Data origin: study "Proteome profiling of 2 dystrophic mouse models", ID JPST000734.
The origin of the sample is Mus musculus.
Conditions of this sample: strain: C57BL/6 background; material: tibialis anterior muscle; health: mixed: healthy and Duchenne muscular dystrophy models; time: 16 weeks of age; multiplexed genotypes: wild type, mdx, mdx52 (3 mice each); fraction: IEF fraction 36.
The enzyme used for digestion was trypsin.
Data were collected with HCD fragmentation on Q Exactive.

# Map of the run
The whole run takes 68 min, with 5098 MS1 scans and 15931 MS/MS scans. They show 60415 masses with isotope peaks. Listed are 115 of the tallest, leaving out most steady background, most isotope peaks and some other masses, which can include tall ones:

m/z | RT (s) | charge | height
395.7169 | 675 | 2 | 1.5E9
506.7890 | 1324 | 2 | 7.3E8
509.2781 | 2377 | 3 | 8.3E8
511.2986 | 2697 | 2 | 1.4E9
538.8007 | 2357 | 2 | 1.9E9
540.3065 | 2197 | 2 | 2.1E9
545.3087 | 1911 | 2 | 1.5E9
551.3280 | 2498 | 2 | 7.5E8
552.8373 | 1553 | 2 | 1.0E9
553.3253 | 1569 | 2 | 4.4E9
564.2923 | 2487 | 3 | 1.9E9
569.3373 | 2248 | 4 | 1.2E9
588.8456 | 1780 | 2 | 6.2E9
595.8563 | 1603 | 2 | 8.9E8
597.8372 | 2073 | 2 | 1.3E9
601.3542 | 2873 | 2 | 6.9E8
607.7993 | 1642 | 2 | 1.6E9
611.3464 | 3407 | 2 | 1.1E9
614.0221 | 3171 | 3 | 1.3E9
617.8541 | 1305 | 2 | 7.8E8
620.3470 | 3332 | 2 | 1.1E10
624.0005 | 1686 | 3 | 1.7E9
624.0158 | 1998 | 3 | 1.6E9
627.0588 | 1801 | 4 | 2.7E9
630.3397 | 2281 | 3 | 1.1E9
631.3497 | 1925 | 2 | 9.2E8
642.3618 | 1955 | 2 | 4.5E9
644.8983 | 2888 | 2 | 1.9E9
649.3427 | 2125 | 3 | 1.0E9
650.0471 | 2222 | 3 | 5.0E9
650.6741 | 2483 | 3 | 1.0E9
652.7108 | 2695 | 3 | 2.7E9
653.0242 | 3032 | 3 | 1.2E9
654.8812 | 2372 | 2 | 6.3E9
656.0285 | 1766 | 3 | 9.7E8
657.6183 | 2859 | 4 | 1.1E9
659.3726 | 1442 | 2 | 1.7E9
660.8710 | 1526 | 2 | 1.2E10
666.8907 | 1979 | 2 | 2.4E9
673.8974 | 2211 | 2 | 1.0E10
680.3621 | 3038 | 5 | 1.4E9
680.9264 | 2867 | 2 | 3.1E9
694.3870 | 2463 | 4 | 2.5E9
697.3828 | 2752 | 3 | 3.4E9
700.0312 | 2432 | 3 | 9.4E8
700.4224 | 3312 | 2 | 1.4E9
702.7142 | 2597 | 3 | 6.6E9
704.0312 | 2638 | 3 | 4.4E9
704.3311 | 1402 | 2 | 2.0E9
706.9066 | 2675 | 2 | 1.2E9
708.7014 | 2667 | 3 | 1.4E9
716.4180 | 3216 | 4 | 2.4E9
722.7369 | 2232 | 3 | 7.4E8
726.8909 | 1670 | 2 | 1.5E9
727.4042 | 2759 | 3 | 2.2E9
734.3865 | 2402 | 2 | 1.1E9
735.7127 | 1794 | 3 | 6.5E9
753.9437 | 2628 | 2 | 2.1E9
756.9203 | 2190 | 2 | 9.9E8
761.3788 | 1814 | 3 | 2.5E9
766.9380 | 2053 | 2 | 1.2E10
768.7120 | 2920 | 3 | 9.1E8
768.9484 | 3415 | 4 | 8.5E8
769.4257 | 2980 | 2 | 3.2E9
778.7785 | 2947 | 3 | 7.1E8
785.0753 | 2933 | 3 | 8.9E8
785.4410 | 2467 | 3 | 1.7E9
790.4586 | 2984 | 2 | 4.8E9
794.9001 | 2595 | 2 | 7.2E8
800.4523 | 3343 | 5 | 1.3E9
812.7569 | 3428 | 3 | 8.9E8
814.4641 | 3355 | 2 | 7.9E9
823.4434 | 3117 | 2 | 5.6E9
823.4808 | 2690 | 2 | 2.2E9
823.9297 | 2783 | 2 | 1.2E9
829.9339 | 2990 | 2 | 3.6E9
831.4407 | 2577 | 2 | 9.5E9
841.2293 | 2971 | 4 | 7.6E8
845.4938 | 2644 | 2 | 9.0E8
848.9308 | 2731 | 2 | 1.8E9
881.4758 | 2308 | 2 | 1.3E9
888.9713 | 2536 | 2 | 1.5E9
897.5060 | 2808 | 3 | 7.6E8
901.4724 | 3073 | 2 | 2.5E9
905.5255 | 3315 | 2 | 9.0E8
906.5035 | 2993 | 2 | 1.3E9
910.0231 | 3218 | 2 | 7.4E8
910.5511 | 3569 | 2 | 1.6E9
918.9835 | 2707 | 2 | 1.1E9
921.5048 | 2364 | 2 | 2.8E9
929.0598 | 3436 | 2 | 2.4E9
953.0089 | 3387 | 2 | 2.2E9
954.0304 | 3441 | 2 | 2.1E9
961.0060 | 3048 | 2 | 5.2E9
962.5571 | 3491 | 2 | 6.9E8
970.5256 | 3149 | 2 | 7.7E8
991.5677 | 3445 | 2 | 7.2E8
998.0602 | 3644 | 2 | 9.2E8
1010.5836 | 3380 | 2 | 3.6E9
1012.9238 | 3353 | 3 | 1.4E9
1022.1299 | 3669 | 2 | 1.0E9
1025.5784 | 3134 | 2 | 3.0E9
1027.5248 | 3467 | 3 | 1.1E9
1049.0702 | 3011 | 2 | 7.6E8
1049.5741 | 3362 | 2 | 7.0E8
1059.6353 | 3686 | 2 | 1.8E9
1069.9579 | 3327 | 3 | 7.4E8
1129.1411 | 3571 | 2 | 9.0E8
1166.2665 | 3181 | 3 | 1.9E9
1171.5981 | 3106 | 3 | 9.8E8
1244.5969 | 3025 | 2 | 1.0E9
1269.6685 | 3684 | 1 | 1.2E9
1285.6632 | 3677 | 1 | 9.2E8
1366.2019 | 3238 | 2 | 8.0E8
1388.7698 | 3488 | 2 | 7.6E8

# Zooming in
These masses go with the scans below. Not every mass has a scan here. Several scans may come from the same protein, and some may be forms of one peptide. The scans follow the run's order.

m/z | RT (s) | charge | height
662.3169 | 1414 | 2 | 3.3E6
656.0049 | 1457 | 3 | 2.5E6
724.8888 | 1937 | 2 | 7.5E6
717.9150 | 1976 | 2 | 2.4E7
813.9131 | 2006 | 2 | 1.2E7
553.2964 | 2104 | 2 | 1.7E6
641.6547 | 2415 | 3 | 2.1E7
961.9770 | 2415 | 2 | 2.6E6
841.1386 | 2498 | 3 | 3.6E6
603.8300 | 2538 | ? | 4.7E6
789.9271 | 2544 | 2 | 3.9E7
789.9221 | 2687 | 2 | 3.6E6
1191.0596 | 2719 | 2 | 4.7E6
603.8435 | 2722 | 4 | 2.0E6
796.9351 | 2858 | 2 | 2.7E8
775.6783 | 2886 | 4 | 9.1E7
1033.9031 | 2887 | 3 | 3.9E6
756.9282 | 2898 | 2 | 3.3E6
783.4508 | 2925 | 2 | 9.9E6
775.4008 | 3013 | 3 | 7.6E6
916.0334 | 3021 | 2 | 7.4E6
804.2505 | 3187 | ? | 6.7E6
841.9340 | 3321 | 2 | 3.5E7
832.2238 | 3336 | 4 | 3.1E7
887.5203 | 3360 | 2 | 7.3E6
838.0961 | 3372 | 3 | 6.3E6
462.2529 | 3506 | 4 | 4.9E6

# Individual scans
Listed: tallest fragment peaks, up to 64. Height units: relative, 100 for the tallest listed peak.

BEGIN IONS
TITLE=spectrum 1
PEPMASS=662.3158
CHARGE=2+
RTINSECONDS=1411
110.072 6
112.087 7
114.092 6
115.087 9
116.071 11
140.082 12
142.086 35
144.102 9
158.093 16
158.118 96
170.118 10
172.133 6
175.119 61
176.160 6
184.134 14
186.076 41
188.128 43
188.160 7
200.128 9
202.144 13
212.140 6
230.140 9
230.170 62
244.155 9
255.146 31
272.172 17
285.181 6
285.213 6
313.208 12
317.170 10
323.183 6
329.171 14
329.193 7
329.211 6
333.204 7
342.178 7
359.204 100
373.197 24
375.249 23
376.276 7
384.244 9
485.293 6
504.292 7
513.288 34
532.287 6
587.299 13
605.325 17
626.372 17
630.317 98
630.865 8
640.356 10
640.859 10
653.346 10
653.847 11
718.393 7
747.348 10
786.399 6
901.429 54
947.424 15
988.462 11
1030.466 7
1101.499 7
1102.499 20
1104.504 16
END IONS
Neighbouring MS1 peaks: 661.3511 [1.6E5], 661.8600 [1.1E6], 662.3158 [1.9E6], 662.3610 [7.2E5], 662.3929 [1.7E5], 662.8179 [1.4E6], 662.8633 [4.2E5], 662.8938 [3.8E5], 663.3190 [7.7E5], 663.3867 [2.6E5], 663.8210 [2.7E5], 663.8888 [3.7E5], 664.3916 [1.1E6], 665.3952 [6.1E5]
Rank 1: [TMT6plex]-M[Oxidation]AELC[Carbamidomethyl]DSPR
How sure: very high, 99%
Annotation: 359.204 y3, 630.317 parent-CH4SO^2, 230.170 whole tag, 175.119 y1, 901.429 b6-CH4SO, 513.288 b3-CH4SO, 255.146 y2-NH3, 626.372 b4-CH4SO, 272.172 y2, 158.093 y1-NH3, 947.424 y8, 988.462 b7-CH4SO, 747.348 y6, 384.244 b2-CH4SO, 112.087 Imm-R-NH3, 342.178 y3-NH3, 786.399 b5-CH4SO

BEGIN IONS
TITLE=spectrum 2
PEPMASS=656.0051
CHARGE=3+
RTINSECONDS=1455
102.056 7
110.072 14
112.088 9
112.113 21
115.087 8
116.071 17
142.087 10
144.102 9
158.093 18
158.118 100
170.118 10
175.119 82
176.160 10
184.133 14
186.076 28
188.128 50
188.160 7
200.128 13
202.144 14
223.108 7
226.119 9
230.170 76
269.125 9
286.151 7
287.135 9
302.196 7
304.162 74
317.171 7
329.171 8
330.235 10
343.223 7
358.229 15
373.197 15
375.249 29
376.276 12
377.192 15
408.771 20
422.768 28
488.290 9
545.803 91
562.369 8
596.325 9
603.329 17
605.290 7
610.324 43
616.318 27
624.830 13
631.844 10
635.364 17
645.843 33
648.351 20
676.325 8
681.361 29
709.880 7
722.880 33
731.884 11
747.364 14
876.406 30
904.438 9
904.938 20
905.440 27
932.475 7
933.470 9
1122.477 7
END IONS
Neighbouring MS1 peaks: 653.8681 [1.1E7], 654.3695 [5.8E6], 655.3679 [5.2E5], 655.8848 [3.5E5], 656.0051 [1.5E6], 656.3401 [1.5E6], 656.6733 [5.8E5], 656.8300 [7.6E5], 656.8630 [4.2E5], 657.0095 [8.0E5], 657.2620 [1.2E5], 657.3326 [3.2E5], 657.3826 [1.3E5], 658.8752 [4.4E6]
Rank 1: [TMT6plex]-QK[TMT6plex]EMDEAATAEER
How sure: very high, 99%
Annotation: 545.803 b5^2, 175.119 y1, 230.170 whole tag, 304.162 y2, 610.324 b6^2, 645.843 b7^2, 722.880 b9-H2O^2, 876.406 y8, 681.361 b8^2, 422.768 b3^2, 158.093 y1-NH3, 358.229 b1, 747.364 y7, 731.884 b9^2, 330.235 a1, 112.088 Imm-R-NH3, 488.290 b4^2, 287.135 y2-NH3, 676.325 y6, 102.056 Imm-E, 286.151 y2-H2O, 1122.477 y10, 605.290 y5

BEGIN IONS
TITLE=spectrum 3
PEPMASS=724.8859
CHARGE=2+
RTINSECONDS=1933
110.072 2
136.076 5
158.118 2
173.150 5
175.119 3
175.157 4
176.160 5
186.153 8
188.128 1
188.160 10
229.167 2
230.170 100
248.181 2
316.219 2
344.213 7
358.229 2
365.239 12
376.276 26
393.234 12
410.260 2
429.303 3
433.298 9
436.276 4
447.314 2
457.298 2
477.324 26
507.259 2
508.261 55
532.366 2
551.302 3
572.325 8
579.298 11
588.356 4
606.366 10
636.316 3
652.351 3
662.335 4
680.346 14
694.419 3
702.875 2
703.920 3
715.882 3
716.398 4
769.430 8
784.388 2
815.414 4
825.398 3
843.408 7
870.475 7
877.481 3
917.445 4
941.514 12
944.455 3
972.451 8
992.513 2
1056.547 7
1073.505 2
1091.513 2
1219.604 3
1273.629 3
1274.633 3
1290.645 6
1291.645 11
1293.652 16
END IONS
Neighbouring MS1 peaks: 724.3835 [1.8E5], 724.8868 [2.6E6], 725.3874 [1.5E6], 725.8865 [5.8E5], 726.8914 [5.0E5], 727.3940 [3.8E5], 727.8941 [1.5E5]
Rank 1: [TMT6plex]-YDATYETK[TMT6plex]
How sure: very high, 99%
Annotation: 230.170 whole tag, 508.261 b2, 376.276 y1, 477.324 y2, 680.346 b4, 365.239 a1, 393.234 b1, 941.514 y6, 579.298 b3, 606.366 y3, 972.451 b6, 769.430 y4, 1056.547 y7, 843.408 b5, 870.475 y5, 136.076 Imm-Y, 662.335 b4-H2O, 588.356 y3-H2O, 815.414 a5, 715.882 parent-H2O^2, 652.351 a4, 825.398 b5-H2O, 551.302 a3, 944.455 a6, 1073.505 b7

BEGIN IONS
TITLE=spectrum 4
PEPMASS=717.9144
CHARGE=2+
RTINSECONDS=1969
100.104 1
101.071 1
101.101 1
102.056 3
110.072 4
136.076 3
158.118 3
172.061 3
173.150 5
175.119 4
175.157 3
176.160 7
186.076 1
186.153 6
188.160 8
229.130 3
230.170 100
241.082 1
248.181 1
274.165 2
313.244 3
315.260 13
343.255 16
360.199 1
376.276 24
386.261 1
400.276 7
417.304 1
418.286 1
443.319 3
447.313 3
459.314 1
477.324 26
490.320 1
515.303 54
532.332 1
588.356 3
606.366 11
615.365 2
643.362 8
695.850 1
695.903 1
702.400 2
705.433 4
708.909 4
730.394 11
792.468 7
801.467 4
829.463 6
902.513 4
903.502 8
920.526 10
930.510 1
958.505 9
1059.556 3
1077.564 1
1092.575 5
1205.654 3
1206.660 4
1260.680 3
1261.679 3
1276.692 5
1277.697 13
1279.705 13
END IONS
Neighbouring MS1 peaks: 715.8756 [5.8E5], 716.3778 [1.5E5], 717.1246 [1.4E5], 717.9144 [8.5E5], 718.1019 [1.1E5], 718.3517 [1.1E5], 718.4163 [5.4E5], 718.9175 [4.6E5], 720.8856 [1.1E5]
Rank 1: [TMT6plex]-LGDQSVETK[TMT6plex]
How sure: very high, 99%
Annotation: 230.170 whole tag, 515.303 b3, 477.324 y2, 376.276 y1, 343.255 b1, 315.260 a1, 606.366 y3, 730.394 b5, 920.526 y6, 958.505 b7, 903.502 y6-NH3, 643.362 b4, 400.276 b2, 792.468 y5, 829.463 b6, 1092.575 y8, 708.909 parent-H2O^2, 902.513 y6-H2O, 801.467 a6, 705.433 y4, 102.056 Imm-E, 588.356 y3-H2O, 1059.556 b8, 702.400 a5, 615.365 a4, 101.071 Imm-Q, 930.510 a7, 459.314 y2-H2O

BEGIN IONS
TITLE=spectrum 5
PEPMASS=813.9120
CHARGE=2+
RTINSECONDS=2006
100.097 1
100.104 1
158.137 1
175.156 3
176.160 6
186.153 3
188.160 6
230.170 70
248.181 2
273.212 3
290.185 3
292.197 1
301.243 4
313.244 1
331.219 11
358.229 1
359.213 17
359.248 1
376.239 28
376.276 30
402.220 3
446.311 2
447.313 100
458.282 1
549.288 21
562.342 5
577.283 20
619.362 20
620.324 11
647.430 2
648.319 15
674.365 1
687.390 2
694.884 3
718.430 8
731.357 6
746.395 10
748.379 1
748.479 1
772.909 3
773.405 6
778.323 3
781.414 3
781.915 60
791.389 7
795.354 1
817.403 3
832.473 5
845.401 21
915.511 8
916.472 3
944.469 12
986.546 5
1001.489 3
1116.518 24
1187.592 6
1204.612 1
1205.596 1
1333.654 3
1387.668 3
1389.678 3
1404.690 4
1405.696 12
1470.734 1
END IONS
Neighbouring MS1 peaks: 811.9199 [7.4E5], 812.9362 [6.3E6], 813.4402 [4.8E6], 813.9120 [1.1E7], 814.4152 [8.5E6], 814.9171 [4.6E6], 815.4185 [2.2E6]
Rank 1: [TMT6plex]-EW[Dioxidation]AM[Oxidation]NVGDAK[TMT6plex]
How sure: high, 90%
Annotation: 447.313 y2, 230.170 whole tag, 781.915 parent-CH4SO^2, 376.276 y1, 1116.518 b8-CH4SO, 845.401 b5-CH4SO, 549.288 a2, 577.283 b2, 619.362 y4, 359.213 b1, 648.319 b3, 944.469 b6-CH4SO, 331.219 a1, 620.324 a3, 718.430 y5, 915.511 y7-CH4SO, 731.357 b4-CH4SO, 832.473 y6, 562.342 y3, 986.546 y8-CH4SO, 1001.489 b7-CH4SO, 795.354 b4, 1204.612 y9-CH4SO, 359.248 y1-NH3

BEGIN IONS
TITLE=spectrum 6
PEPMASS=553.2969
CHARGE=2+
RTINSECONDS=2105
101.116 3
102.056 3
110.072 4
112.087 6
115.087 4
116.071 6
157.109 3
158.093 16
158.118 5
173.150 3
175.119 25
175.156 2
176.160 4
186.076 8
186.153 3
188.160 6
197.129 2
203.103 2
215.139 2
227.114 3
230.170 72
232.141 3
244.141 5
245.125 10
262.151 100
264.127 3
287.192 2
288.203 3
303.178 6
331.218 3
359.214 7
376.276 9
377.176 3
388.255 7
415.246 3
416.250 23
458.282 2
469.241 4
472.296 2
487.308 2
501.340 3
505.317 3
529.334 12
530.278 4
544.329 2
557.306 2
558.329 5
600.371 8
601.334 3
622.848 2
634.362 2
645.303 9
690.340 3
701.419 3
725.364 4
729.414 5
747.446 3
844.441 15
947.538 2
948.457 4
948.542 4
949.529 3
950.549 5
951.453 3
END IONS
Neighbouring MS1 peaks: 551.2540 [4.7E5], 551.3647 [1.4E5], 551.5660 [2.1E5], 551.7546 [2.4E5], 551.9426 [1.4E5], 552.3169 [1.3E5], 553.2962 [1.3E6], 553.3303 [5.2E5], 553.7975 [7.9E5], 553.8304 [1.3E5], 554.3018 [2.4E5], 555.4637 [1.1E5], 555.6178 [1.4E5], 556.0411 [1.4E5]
Rank 1: [TMT6plex]-WIAEDSR
How sure: very high, 98%
Annotation: 262.151 y2, 230.170 whole tag, 175.119 y1, 416.250 b1, 158.093 y1-NH3, 844.441 b5, 529.334 b2, 245.125 y2-NH3, 600.371 b3, 388.255 a1, 112.087 Imm-R-NH3, 729.414 b4, 244.141 y2-H2O, 157.109 y1-H2O, 690.340 y6, 377.176 y3, 501.340 a2, 102.056 Imm-E, 701.419 a4

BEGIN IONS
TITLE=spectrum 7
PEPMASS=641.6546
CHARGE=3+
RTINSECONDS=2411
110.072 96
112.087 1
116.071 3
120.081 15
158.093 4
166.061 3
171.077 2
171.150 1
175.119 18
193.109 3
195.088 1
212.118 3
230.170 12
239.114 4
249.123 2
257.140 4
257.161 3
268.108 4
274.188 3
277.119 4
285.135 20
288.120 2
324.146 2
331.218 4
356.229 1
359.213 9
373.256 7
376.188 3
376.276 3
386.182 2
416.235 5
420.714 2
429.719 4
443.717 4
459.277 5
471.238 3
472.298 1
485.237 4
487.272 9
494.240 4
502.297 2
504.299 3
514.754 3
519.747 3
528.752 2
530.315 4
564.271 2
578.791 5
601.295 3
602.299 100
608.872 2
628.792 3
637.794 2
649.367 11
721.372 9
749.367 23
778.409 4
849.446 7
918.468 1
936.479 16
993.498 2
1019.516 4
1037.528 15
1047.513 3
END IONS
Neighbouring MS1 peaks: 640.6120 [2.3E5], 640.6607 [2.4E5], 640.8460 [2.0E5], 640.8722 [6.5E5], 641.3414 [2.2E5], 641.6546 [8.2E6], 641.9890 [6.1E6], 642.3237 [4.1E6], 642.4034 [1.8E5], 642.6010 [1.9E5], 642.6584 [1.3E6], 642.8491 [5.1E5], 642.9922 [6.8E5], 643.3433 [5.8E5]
Rank 1: [TMT6plex]-EGADFHTSAEFEVVR
How sure: very high, 99%
Annotation: 602.299 b4, 110.072 Imm-H, 749.367 b5, 285.135 internal FH, 175.119 y1, 936.479 y8, 120.081 Imm-F, 1037.528 y9, 230.170 whole tag, 649.367 y5, 487.272 b3, 359.213 b1, 721.372 a5, 373.256 y3, 849.446 y7, 578.791 y10-H2O^2, 416.235 b2, 459.277 a3, 277.119 internal EF, 331.218 a1, 443.717 b6^2, 257.140 internal FH-CO, 1019.516 y9-H2O, 494.240 b7^2, 239.114 internal HT, 778.409 y6, 158.093 y1-NH3, 485.237 b7-H2O^2, 628.792 b10-H2O^2, 257.161 y2-NH3, 274.188 y2, 376.188 internal FEV, 502.297 y4, 564.271 b9-H2O^2, 528.752 b8-H2O^2, 386.182 internal FHT, 637.794 b10^2, 249.123 internal EF-CO, 288.120 internal SAE, 356.229 y3-NH3, 918.468 y8-H2O, 112.087 Imm-R-NH3

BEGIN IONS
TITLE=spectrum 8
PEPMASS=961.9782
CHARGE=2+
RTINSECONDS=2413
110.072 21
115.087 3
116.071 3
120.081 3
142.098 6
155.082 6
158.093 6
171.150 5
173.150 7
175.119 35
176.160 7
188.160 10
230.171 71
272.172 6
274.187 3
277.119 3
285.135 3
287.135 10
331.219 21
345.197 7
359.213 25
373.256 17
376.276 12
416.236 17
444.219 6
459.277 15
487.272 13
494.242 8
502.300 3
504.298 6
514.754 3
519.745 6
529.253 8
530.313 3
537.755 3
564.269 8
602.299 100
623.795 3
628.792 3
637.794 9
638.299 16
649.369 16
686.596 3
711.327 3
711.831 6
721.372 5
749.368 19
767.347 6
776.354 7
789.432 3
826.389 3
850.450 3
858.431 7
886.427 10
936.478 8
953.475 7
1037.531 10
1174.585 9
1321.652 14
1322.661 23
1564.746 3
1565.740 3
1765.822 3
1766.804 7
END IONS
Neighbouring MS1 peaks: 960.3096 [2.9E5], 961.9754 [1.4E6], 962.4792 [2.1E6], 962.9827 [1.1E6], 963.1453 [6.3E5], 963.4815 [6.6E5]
Same neutral mass as scan 7, at another charge and at about the same time. Recurring here: that scan's b10^2, y1, y2, y3, y4, y5, y8 and y9.
Rank 1: [TMT6plex]-EGADFHTSAEFEVVR
How sure: very high, 99%
Annotation: 602.299 b4, 230.171 whole tag, 175.119 y1, 359.213 b1, 331.219 a1, 110.072 Imm-H, 749.368 b5, 373.256 y3, 416.236 b2, 649.369 y5, 459.277 a3, 1321.652 y11, 487.272 b3, 1037.531 y9, 886.427 b6, 637.794 b10^2, 1174.585 y10, 936.478 y8, 564.269 b9-H2O^2, 494.242 b7^2, 858.431 a6, 158.093 y1-NH3, 721.372 a5, 285.135 internal FH, 277.119 internal EF, 1565.740 y14 iso1, 120.081 Imm-F, 502.300 y4, 537.755 b8^2, 1564.746 y14, 274.187 y2, 628.792 b10-H2O^2, 711.327 b11^2

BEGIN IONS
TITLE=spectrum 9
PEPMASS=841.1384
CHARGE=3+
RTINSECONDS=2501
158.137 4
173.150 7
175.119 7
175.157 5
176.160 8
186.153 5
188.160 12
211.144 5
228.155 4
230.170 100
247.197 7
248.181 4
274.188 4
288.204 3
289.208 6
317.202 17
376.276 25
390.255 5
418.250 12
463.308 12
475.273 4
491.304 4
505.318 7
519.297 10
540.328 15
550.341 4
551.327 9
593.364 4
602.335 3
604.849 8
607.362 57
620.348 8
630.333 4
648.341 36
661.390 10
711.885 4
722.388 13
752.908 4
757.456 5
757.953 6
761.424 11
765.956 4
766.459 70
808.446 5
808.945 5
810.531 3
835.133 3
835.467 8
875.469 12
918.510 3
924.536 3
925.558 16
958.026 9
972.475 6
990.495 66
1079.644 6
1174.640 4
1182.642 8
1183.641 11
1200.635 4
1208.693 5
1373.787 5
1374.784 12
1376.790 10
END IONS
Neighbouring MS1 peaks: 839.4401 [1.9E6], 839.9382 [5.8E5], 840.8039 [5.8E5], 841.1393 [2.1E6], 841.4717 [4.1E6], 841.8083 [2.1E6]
Rank 1: [TMT6plex]-STTELNDPLIEK[TMT6plex]N[Deamidated]GSSK[TMT6plex]
How sure: very high, 99%
Annotation: 230.170 whole tag, 766.459 y10^2, 990.495 b7, 607.362 y4, 648.341 b4, 376.276 y1, 317.202 b1, 925.558 internal PLIEK[TMT6plex]N[Deamidated], 540.328 y6^2, 722.388 y5, 875.469 b6, 463.308 y2, 418.250 b2, 761.424 b5, 661.390 y8^2, 519.297 b3, 958.026 b13^2, 620.348 a4, 604.849 y7^2, 835.467 parent-NH3^3, 289.208 a1, 757.953 y10-NH3^2, 1079.644 y6, 972.475 b7-H2O, 211.144 internal PL, 390.255 a2, 1208.693 y7, 757.456 y10-H2O^2, 630.333 b4-H2O, 491.304 a3, 1200.635 b9, 550.341 y3, 810.531 internal PLIEK[TMT6plex], 602.335 internal EK[TMT6plex]N[Deamidated], 835.133 parent-H2O^3

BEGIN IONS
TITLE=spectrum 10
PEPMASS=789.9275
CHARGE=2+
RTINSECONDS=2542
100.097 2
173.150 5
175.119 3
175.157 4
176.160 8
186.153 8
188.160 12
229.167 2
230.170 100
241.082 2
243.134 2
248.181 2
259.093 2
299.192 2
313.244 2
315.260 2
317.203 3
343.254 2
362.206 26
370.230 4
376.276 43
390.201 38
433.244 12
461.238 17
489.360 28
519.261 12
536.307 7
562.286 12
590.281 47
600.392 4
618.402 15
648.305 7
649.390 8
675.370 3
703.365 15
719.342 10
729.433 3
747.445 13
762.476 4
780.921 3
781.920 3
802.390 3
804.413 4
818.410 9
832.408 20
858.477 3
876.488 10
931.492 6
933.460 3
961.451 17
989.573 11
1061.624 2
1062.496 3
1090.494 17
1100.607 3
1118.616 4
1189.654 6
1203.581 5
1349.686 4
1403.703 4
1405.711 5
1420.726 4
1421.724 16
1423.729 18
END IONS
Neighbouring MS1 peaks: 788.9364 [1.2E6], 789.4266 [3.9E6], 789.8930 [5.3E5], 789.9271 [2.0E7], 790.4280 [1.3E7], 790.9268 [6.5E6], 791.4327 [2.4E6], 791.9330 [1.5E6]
Rank 1: [TMT6plex]-C[Carbamidomethyl]AELEEELK[TMT6plex]
How sure: very high, 99%
Annotation: 230.170 whole tag, 590.281 b3, 376.276 y1, 390.201 b1, 489.360 y2, 362.206 a1, 832.408 b5, 1090.494 b7, 461.238 b2, 961.451 b6, 618.402 y3, 703.365 b4, 747.445 y4, 562.286 a3, 433.244 a2, 989.573 y6, 876.488 y5, 1189.654 y8, 1203.581 b8, 1118.616 y7, 804.413 a5, 600.392 y3-H2O, 933.460 a6, 675.370 a4, 1062.496 a7, 729.433 y4-H2O, 1100.607 y7-H2O, 858.477 y5-H2O, 780.921 parent-H2O^2, 259.093 internal EE, 241.082 internal EE-H2O, 243.134 internal EL

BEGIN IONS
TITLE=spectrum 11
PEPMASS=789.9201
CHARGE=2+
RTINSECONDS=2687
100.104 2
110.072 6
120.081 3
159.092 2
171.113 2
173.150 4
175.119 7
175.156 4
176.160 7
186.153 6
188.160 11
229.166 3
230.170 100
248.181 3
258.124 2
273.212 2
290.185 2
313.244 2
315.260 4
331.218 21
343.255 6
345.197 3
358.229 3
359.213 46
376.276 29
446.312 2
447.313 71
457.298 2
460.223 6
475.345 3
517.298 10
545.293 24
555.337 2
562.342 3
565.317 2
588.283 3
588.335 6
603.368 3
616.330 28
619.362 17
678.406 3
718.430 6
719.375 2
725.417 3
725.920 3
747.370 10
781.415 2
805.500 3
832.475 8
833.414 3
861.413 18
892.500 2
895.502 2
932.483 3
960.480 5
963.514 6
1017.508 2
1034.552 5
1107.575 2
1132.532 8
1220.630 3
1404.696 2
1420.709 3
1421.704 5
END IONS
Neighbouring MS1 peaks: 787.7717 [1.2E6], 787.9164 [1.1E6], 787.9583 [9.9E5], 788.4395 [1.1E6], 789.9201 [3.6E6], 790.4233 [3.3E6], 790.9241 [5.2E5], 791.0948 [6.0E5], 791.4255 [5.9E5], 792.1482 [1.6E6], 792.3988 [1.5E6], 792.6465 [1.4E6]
Compared with scan 5, the neutral mass is about 47.98 Da lighter. Recurring here: scan 5's b1, y1, y2, y3, y4, y5 and y6. Moved by the same mass: that scan's b4 to 747.370.
Rank 1: [TMT6plex]-EWAMNVGDAK[TMT6plex]
How sure: very high, 99%
Annotation: 230.170 whole tag, 447.313 y2, 359.213 b1, 376.276 y1, 616.330 b3, 545.293 b2, 331.218 a1, 861.413 b5, 619.362 y4, 517.298 a2, 747.370 b4, 1132.532 b8, 832.475 y6, 963.514 y7, 718.430 y5, 588.335 a3, 960.480 b6, 1034.552 y8, 1220.630 y9, 932.483 a6, 562.342 y3, 833.414 a5, 781.415 parent-NH3^2, 1017.508 b7, 159.092 Imm-W, 719.375 a4, 258.124 internal WA

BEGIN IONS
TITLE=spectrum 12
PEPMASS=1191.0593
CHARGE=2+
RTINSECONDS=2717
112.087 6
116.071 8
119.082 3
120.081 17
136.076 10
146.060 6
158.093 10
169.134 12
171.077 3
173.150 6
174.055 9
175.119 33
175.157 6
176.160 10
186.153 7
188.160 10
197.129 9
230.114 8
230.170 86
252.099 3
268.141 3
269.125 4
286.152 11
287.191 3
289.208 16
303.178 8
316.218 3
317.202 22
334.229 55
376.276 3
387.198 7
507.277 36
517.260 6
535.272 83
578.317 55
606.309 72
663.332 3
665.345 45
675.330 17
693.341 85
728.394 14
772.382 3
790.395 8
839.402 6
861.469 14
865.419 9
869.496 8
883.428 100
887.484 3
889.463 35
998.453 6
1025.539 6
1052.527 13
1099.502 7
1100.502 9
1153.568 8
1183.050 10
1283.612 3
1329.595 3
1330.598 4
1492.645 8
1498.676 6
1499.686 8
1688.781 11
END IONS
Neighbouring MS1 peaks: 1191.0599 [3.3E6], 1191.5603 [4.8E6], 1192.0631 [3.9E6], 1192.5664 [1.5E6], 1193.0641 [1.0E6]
Rank 1: [TMT6plex]-SW[Dioxidation]ASPVYTETDGTFSSTQR
How sure: high, 90%
Annotation: 883.428 y8, 230.170 whole tag, 693.341 b4, 535.272 b2, 606.309 b3, 578.317 a3, 665.345 a4, 507.277 a2, 889.463 b6, 175.119 y1, 317.202 b1, 675.330 b4-H2O, 120.081 Imm-F, 289.208 a1, 861.469 a6, 1052.527 b7, 169.134 internal PV-CO, 1688.781 y15, 286.152 y2-NH3, 136.076 Imm-Y, 158.093 y1-NH3, 865.419 y8-H2O, 197.129 internal PV, 1100.502 y10 iso1, 1492.645 y13, 303.178 y2, 790.395 b5, 1153.568 b8, 230.114 internal TQ, 1099.502 y10, 387.198 y3-NH3, 112.087 Imm-R-NH3, 998.453 y9, 517.260 b2-H2O, 1330.598 y12 iso1, 772.382 b5-H2O, 1329.595 y12

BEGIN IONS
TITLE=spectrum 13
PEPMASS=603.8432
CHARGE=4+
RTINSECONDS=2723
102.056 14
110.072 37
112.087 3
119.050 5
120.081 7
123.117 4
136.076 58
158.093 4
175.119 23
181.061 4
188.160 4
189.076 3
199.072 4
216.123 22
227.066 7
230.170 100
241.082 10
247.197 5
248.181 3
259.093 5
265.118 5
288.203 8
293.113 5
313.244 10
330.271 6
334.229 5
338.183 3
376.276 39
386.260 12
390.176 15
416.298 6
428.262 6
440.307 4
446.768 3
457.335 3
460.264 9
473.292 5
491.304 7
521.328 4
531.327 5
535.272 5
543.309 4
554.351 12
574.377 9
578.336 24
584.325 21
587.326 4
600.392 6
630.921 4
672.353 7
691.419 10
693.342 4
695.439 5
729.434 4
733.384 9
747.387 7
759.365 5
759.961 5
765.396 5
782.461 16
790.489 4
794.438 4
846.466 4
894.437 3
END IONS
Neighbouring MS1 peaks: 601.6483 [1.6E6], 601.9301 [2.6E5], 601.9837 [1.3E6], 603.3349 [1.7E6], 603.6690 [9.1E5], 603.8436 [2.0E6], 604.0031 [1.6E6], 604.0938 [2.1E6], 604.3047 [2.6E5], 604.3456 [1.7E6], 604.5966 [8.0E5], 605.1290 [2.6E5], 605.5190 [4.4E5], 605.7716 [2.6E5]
Rank 1: EDK[TMT6plex]YEEEIK[TMT6plex]VLSDK[TMT6plex]
How sure: very high, 99%
Annotation: 230.170 whole tag, 136.076 Imm-Y, 376.276 y1, 578.336 y3, 584.325 b3-H2O, 102.056 a1, 691.419 y4, 574.377 y6^2, 491.304 y2, 227.066 b2-H2O, 747.387 b4-H2O, 600.392 internal EIK[TMT6plex], 759.961 y9^2, 473.292 y2-H2O, 695.439 y8^2, 765.396 b4, 630.921 y7^2, 790.489 y5, 729.434 internal EEIK[TMT6plex], 894.437 b5

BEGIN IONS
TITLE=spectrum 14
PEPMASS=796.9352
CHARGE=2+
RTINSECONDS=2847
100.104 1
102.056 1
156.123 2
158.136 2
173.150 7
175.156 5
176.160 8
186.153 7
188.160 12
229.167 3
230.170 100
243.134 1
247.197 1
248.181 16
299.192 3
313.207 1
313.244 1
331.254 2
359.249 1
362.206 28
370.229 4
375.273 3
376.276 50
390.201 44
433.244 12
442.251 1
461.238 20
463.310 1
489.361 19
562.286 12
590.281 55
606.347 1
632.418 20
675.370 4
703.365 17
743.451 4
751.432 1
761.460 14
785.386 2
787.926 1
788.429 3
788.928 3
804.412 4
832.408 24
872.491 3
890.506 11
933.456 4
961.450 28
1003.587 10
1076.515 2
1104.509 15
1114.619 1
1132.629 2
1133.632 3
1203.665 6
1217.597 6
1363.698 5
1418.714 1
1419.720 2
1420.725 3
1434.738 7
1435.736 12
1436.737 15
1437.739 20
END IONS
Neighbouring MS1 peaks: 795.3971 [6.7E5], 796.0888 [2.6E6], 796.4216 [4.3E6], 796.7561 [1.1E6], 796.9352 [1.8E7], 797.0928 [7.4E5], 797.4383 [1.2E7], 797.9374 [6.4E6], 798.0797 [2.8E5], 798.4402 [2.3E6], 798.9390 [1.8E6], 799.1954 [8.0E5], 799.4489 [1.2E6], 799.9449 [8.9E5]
Compared with scan 10, this peptide measures about 14.02 Da heavier. Shared peaks include scan 10's b1, b2, b3, b4, b5, b6, y1 and y2. Shifted by that mass: scan 10's b7 to 1104.509, b8 to 1217.597, y3 to 632.418, y4 to 761.460, y5 to 890.506.
Rank 1: [TMT6plex]-C[Carbamidomethyl]AELEEE[Methyl]LK[TMT6plex]
How sure: high, 90%
Annotation: 230.170 whole tag, 590.281 b3, 376.276 y1, 390.201 b1, 362.206 a1, 961.450 b6, 832.408 b5, 461.238 b2, 632.418 y3, 489.361 y2, 703.365 b4, 1104.509 b7, 761.460 y4, 562.286 a3, 433.244 a2, 890.506 y5, 1003.587 y6, 1203.665 y8, 1217.597 b8, 933.456 a6, 675.370 a4, 804.412 a5, 743.451 y4-H2O, 872.491 y5-H2O, 1133.632 y7 iso1, 1132.629 y7, 1076.515 a7, 243.134 internal EL, 359.249 y1-NH3, 1114.619 y7-H2O, 787.926 parent-H2O^2, 102.056 Imm-E

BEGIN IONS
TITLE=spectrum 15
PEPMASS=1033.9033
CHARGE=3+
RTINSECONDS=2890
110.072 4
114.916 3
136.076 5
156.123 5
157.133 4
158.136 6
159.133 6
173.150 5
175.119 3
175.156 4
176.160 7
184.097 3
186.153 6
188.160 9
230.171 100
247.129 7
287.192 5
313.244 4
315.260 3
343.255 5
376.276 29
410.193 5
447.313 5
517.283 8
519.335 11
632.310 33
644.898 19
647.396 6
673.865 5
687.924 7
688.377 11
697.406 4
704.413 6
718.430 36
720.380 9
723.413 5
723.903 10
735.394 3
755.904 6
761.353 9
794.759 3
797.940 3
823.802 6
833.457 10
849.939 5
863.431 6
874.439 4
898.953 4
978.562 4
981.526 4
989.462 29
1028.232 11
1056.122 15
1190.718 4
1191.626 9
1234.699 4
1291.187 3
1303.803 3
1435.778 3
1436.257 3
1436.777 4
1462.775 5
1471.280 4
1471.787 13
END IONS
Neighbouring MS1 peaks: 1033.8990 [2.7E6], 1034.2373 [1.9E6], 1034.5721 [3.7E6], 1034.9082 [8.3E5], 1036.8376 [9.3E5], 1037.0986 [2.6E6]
Rank 1: [TMT6plex]-GTEDELDK[TMT6plex]YSEALK[TMT6plex]DAQE[Methyl]K[TMT6plex]
How sure: high, 90%
Annotation: 230.171 whole tag, 718.430 y4, 632.310 b4, 989.462 b7, 376.276 y1, 1056.122 y12^2, 1028.232 parent-NH3^3, 519.335 y2, 833.457 y5, 761.353 b5, 517.283 b3, 687.924 y8^2, 863.431 b11^2, 647.396 y3, 136.076 Imm-Y, 287.192 b1, 673.865 b8^2, 1190.718 y6, 874.439 b6, 898.953 b12^2, 1234.699 y15^2, 1291.187 b17^2, 1303.803 y7

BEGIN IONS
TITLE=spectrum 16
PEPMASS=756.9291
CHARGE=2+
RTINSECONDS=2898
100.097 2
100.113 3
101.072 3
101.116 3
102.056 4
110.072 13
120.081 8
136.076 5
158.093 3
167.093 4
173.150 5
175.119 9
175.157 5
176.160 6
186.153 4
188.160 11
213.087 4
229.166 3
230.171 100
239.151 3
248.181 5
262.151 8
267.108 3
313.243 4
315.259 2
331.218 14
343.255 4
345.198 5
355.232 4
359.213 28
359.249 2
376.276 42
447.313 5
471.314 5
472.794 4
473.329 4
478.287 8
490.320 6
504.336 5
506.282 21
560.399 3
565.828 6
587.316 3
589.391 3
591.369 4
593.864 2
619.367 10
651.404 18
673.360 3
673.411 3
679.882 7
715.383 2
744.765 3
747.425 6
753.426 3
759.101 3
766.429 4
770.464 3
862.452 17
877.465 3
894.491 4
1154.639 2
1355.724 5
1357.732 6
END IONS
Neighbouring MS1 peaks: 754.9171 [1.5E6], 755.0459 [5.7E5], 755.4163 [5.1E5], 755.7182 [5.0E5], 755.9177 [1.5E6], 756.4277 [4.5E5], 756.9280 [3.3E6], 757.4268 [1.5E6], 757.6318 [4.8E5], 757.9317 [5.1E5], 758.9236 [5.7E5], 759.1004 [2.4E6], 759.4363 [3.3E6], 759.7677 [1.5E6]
Rank 1: [TMT6plex]-EFIQDFQK[TMT6plex]
How sure: very high, 99%
Annotation: 230.171 whole tag, 376.276 y1, 359.213 b1, 506.282 b2, 651.404 y3, 862.452 b5, 331.218 a1, 619.367 b3, 120.081 Imm-F, 478.287 a2, 747.425 b4, 504.336 y2, 766.429 y4, 591.369 a3, 894.491 y5, 102.056 Imm-E, 877.465 y5-NH3, 101.072 Imm-Q, 359.249 y1-NH3, 1154.639 y7

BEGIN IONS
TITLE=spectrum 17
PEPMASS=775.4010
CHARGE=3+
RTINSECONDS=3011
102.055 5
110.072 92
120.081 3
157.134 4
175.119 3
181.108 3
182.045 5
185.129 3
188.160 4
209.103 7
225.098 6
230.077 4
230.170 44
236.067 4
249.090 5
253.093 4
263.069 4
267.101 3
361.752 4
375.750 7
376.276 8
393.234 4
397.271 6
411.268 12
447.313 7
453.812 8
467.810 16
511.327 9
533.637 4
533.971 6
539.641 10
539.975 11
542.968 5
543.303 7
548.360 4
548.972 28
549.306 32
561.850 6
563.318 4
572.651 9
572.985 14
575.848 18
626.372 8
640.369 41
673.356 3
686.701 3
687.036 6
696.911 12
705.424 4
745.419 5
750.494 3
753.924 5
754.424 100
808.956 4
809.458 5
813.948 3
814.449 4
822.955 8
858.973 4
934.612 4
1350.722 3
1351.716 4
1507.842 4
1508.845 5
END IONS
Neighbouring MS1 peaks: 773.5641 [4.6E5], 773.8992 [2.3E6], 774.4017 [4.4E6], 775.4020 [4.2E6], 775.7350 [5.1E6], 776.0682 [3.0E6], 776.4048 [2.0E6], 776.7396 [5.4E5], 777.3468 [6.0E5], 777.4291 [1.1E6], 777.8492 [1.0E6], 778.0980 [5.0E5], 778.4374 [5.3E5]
Rank 1: [TMT6plex]-YK[TMT6plex]AISEELDHALNDM[Oxidation]T
How sure: very high, 99%
Annotation: 754.424 b9^2, 110.072 Imm-H, 230.170 whole tag, 640.369 b7^2, 575.848 b6^2, 467.810 b4^2, 696.911 b8^2, 411.268 b3^2, 511.327 b5^2, 822.955 b10^2, 209.103 internal HA, 375.750 b2^2, 225.098 internal DH-CO, 102.055 y1-H2O, 249.090 y2-H2O, 1508.845 b9 iso1, 745.419 b9-H2O^2, 230.077 internal ND, 393.234 b1, 157.134 internal AI-CO, 253.093 internal DH, 814.449 b10-NH3^2, 263.069 internal DM[Oxidation], 1507.842 b9, 934.612 b4, 185.129 internal AI, 267.101 y2, 181.108 internal HA-CO, 750.494 b2, 813.948 b10-H2O^2

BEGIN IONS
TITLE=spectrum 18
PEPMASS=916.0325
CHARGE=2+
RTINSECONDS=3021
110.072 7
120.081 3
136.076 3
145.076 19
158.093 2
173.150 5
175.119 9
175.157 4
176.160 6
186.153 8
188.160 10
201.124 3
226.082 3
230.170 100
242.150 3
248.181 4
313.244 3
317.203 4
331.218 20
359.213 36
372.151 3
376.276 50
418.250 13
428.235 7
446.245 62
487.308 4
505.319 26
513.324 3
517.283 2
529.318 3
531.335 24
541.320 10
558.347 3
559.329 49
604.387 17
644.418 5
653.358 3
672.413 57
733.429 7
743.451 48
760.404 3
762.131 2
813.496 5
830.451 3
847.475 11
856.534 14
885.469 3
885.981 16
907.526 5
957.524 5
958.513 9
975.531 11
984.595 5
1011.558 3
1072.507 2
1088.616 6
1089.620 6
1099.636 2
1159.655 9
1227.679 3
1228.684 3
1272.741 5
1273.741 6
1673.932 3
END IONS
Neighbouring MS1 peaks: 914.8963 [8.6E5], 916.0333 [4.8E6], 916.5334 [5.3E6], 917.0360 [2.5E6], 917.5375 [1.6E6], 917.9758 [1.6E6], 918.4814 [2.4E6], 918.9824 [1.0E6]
Rank 1: [TMT6plex]-Q[Deamidated]SILAIQNEVEK[TMT6plex]
How sure: very high, 99%
Annotation: 230.170 whole tag, 446.245 b2, 672.413 b4, 376.276 y1, 559.329 b3, 743.451 b5, 359.213 b1, 505.319 y2, 531.335 a3, 331.218 a1, 604.387 y3, 856.534 b6, 418.250 a2, 975.531 y6, 847.475 y5, 541.320 b3-H2O, 958.513 y6-NH3, 1159.655 y8, 428.235 b2-H2O, 733.429 y4, 1089.620 y7 iso1, 1088.616 y7, 1273.741 y9 iso1, 1272.741 y9, 984.595 b7, 907.526 parent-NH3^2, 957.524 y6-H2O, 644.418 a4, 487.308 y2-H2O, 1228.684 b9 iso1, 830.451 y5-NH3, 1227.679 b9, 372.151 internal QNE, 201.124 internal SI, 242.150 internal IQ

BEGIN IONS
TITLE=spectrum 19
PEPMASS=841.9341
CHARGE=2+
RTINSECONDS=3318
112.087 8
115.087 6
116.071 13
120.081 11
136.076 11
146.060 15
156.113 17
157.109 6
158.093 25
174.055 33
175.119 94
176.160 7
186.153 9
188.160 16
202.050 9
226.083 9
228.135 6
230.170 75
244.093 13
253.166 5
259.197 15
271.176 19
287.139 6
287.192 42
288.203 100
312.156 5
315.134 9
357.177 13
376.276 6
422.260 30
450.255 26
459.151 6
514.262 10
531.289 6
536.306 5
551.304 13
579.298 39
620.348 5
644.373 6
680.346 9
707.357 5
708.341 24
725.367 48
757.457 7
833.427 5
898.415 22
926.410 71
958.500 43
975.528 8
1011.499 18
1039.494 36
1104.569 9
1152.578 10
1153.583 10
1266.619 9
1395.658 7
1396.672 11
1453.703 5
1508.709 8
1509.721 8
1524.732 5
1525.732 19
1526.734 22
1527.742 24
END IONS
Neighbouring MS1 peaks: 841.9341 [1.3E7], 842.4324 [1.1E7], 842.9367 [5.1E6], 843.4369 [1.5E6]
Rank 1: [TMT6plex]-GYEEW[Dioxidation]LLNEIR
How sure: high, 90%
Annotation: 288.203 y2, 175.119 y1, 230.170 whole tag, 926.410 b5, 958.500 y7-NH3, 287.192 b1, 579.298 b3, 1039.494 b6, 422.260 a2, 450.255 b2, 158.093 y1-NH3, 708.341 b4, 898.415 a5, 271.176 y2-NH3, 1011.499 a6, 259.197 a1, 551.304 a3, 244.093 internal NE, 357.177 internal LNE, 136.076 Imm-Y, 1396.672 y10, 1153.583 b7 iso1, 1152.578 b7, 514.262 y4-NH3, 1266.619 b8, 226.083 internal NE-H2O, 1104.569 y8, 680.346 a4, 112.087 Imm-R-NH3, 975.528 y7, 757.457 y6, 1395.658 b9, 644.373 y5, 531.289 y4, 228.135 internal LN, 157.109 y1-H2O, 833.427 parent-NH3^2

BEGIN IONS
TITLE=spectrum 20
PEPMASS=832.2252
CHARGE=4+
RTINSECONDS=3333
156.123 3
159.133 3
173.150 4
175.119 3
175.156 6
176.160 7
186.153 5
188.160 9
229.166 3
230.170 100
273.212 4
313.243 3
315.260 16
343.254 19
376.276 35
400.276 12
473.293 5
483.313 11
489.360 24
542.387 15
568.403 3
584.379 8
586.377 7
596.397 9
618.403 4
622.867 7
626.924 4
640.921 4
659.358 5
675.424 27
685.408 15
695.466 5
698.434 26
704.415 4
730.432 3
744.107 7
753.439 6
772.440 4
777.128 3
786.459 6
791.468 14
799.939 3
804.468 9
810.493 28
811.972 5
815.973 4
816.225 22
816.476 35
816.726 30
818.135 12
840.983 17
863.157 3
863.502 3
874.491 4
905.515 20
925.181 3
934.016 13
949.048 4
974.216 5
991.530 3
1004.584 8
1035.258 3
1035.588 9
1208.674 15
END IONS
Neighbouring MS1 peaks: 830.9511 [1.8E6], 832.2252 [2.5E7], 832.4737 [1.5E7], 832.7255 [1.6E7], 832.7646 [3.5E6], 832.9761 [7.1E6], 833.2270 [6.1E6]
Rank 1: [TMT6plex]-LGM[Oxidation]IVDK[TMT6plex]IDADK[TMT6plex]DGFVTEGELK[TMT6plex]
How sure: very high, 99%
Annotation: 230.170 whole tag, 816.476 parent-CH4SO^4 iso1, 376.276 y1, 816.726 parent-CH4SO^4 iso2, 810.493 b6-CH4SO, 675.424 y4, 489.360 y2, 816.225 parent-CH4SO^4, 905.515 y6, 343.254 b1, 840.983 y11^2, 315.260 a1, 1208.674 y9, 934.016 y13^2, 818.135 y16^3, 400.276 b2, 483.313 b3-CH4SO, 804.468 y5, 596.397 b4-CH4SO, 1004.584 y7, 586.377 internal DK[TMT6plex]I, 786.459 y5-H2O, 659.358 internal DADK[TMT6plex], 695.466 b5-CH4SO, 618.403 y3, 874.491 b6, 730.432 b9^2, 991.530 y14^2

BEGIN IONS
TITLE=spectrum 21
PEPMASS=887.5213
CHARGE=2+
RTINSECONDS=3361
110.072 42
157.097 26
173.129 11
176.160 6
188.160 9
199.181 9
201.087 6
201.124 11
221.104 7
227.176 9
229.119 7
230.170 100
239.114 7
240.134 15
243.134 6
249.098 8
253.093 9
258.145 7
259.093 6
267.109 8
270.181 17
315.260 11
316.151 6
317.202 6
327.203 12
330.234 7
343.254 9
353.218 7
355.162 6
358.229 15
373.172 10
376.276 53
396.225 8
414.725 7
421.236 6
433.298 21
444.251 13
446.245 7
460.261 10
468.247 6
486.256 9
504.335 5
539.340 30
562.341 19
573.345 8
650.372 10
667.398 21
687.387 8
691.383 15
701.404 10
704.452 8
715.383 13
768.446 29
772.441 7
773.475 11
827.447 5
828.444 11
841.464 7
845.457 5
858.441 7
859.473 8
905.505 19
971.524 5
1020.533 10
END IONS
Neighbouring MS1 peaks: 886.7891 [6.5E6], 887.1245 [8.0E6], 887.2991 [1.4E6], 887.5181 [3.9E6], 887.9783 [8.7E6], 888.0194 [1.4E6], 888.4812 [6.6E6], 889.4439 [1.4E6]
Rank 1: [TMT6plex]-QLEDE[Methyl]LVSLQK[TMT6plex]
How sure: low, 40%
Annotation: 230.170 whole tag, 376.276 y1, 358.229 b1, 715.383 b4, 687.387 a4, 704.452 y4, 858.441 b5, 330.234 a1, 504.335 y2, 971.524 b6

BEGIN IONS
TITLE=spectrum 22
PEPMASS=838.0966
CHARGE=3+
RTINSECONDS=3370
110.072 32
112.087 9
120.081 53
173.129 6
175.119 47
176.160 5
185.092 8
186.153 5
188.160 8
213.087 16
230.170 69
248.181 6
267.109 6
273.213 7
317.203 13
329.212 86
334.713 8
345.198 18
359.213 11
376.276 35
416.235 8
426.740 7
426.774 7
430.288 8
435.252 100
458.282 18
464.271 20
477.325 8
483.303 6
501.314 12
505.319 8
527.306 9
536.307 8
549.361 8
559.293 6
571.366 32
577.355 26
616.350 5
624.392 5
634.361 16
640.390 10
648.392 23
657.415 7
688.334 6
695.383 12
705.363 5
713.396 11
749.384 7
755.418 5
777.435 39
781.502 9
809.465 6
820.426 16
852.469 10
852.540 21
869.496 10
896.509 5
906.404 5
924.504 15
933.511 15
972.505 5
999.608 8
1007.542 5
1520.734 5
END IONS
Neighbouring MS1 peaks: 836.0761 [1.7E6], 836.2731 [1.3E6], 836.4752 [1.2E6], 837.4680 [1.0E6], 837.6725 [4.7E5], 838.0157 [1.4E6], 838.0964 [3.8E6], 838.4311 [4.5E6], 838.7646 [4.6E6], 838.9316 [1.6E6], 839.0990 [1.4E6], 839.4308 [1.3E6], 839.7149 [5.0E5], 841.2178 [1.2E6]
Rank 1: [TMT6plex]-SFIAEFM[Oxidation]ESLQDPDLNVRR
How sure: very high, 99%
Annotation: 435.252 y7^2, 329.212 y5^2, 230.170 whole tag, 120.081 Imm-F, 175.119 y1, 777.435 b5, 577.355 b3, 648.392 b4, 464.271 b2, 213.087 internal DP, 924.504 b6, 317.203 b1, 695.383 internal PDLNVR, 640.390 y5-NH3, 869.496 y7, 852.469 y7-NH3, 112.087 Imm-R-NH3, 527.306 y4-NH3, 549.361 a3, 430.288 y3, 185.092 internal DP-CO, 426.740 y7-NH3^2, 657.415 y5, 483.303 internal LNVR, 896.509 a6, 755.418 y6-NH3, 1007.542 b7-CH4SO

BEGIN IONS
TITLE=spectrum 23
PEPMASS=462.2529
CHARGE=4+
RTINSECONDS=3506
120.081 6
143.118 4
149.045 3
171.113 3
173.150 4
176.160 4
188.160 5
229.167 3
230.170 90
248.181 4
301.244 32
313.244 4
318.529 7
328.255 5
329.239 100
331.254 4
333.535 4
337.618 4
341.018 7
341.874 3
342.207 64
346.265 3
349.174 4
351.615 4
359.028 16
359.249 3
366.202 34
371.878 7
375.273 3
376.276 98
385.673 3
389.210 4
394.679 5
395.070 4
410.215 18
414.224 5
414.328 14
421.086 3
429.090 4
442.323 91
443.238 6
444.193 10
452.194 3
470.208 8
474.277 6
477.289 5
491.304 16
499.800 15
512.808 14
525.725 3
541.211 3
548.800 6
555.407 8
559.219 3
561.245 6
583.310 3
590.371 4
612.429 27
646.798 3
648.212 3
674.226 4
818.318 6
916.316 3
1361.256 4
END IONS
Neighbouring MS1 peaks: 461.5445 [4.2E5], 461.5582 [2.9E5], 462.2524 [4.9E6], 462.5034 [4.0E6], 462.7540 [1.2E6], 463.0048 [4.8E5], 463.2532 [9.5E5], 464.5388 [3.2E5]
Rank 1: [TMT6plex]-VIIGLAFDC[Carbamidomethyl]VDK[TMT6plex] plus a calcium ion in place of two protons (+37.947 Da), site not determined
How sure: high, 90%
Annotation: 329.239 b1, 376.276 y1, 442.323 b2, 230.170 whole tag, 301.244 a1, 612.429 b4, 491.304 y2, 414.328 a2, 555.407 b3, 474.277 y2-NH3, 120.081 Imm-F, 561.245 y7^2, 143.118 internal IG-CO, 590.371 y3, 359.249 y1-NH3, 171.113 internal IG, 452.194 y5^2, 525.725 y6^2

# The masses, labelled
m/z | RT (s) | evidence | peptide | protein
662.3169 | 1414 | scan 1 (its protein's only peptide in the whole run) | [TMT6plex]-M[Oxidation]AELC[Carbamidomethyl]DSPR | Casp8 (rests on one peptide)
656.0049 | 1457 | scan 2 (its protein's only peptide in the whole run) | [TMT6plex]-QK[TMT6plex]EMDEAATAEER | Eif4g1 (rests on one peptide)
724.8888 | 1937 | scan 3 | [TMT6plex]-YDATYETK[TMT6plex] | Cfl2 (or a close relative)
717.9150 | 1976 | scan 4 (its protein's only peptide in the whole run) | [TMT6plex]-LGDQSVETK[TMT6plex] | Maip1 (rests on one peptide)
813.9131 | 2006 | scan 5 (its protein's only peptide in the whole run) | [TMT6plex]-EW[Dioxidation]AM[Oxidation]NVGDAK[TMT6plex] | Comt (rests on one peptide)
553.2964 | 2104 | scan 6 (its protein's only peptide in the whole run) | [TMT6plex]-WIAEDSR | Lage3 (rests on one peptide)
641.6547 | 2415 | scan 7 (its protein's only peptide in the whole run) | [TMT6plex]-EGADFHTSAEFEVVR | Actr1b (rests on one peptide)
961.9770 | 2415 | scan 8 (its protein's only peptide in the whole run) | [TMT6plex]-EGADFHTSAEFEVVR | Actr1b (rests on one peptide)
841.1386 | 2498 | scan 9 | [TMT6plex]-STTELNDPLIEK[TMT6plex]N[Deamidated]GSSK[TMT6plex] | Lmo7
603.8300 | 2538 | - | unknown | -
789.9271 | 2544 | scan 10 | [TMT6plex]-C[Carbamidomethyl]AELEEELK[TMT6plex] | Tpm1
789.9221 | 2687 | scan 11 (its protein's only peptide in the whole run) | [TMT6plex]-EWAMNVGDAK[TMT6plex] | Comt (rests on one peptide)
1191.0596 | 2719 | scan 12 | [TMT6plex]-SW[Dioxidation]ASPVYTETDGTFSSTQR | Lmo7
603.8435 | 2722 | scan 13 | EDK[TMT6plex]YEEEIK[TMT6plex]VLSDK[TMT6plex] | Tpm1
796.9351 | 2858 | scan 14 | [TMT6plex]-C[Carbamidomethyl]AELEEE[Methyl]LK[TMT6plex] | Tpm1
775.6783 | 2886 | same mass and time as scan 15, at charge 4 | [TMT6plex]-GTEDELDK[TMT6plex]YSEALK[TMT6plex]DAQE[Methyl]K[TMT6plex] | Tpm1 (or a close relative)
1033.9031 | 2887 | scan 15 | [TMT6plex]-GTEDELDK[TMT6plex]YSEALK[TMT6plex]DAQE[Methyl]K[TMT6plex] | Tpm1 (or a close relative)
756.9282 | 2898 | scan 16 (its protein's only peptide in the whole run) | [TMT6plex]-EFIQDFQK[TMT6plex] | Gapvd1 (rests on one peptide)
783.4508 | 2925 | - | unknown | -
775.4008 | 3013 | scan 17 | [TMT6plex]-YK[TMT6plex]AISEELDHALNDM[Oxidation]T | Tpm1
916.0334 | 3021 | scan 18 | [TMT6plex]-Q[Deamidated]SILAIQNEVEK[TMT6plex] | Actn2
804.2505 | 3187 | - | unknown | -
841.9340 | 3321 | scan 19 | [TMT6plex]-GYEEW[Dioxidation]LLNEIR | Actn2 (or a close relative)
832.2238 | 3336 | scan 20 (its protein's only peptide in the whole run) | [TMT6plex]-LGM[Oxidation]IVDK[TMT6plex]IDADK[TMT6plex]DGFVTEGELK[TMT6plex] | Calu (rests on one peptide)
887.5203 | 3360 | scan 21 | [TMT6plex]-QLEDE[Methyl]LVSLQK[TMT6plex] (only a guess) | Tpm1, if the peptide is right
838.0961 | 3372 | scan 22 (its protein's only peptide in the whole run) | [TMT6plex]-SFIAEFM[Oxidation]ESLQDPDLNVRR | Cand2 (rests on one peptide)
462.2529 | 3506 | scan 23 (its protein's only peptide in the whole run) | [TMT6plex]-VIIGLAFDC[Carbamidomethyl]VDK[TMT6plex], carrying a calcium ion in place of two protons (+37.947 Da) at an undetermined site | Nid1 (rests on one peptide)

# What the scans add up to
- Scans 9 and 12: 2 peptides of LIM domain only 7 (Lmo7, A0AAQ4VMW3). These scans cover residues 290-308 and 1460-1476 of its 1713 residues.
- Scans 10, 13, 14, 15 and 17: 4 peptides of Tropomyosin alpha-1 chain (Tpm1, P58771). These scans cover residues 52-70, 190-198, 218-231 and 267-282 of its 284 residues. 1 of the peptides could also come from a close relative. Scan 21 may belong here too.
- Scans 18 and 19: 2 peptides of Alpha-actinin-2 (Actn2, Q9JI91). These scans cover residues 384-394 and 573-584 of its 894 residues. 1 of the peptides could also come from a close relative.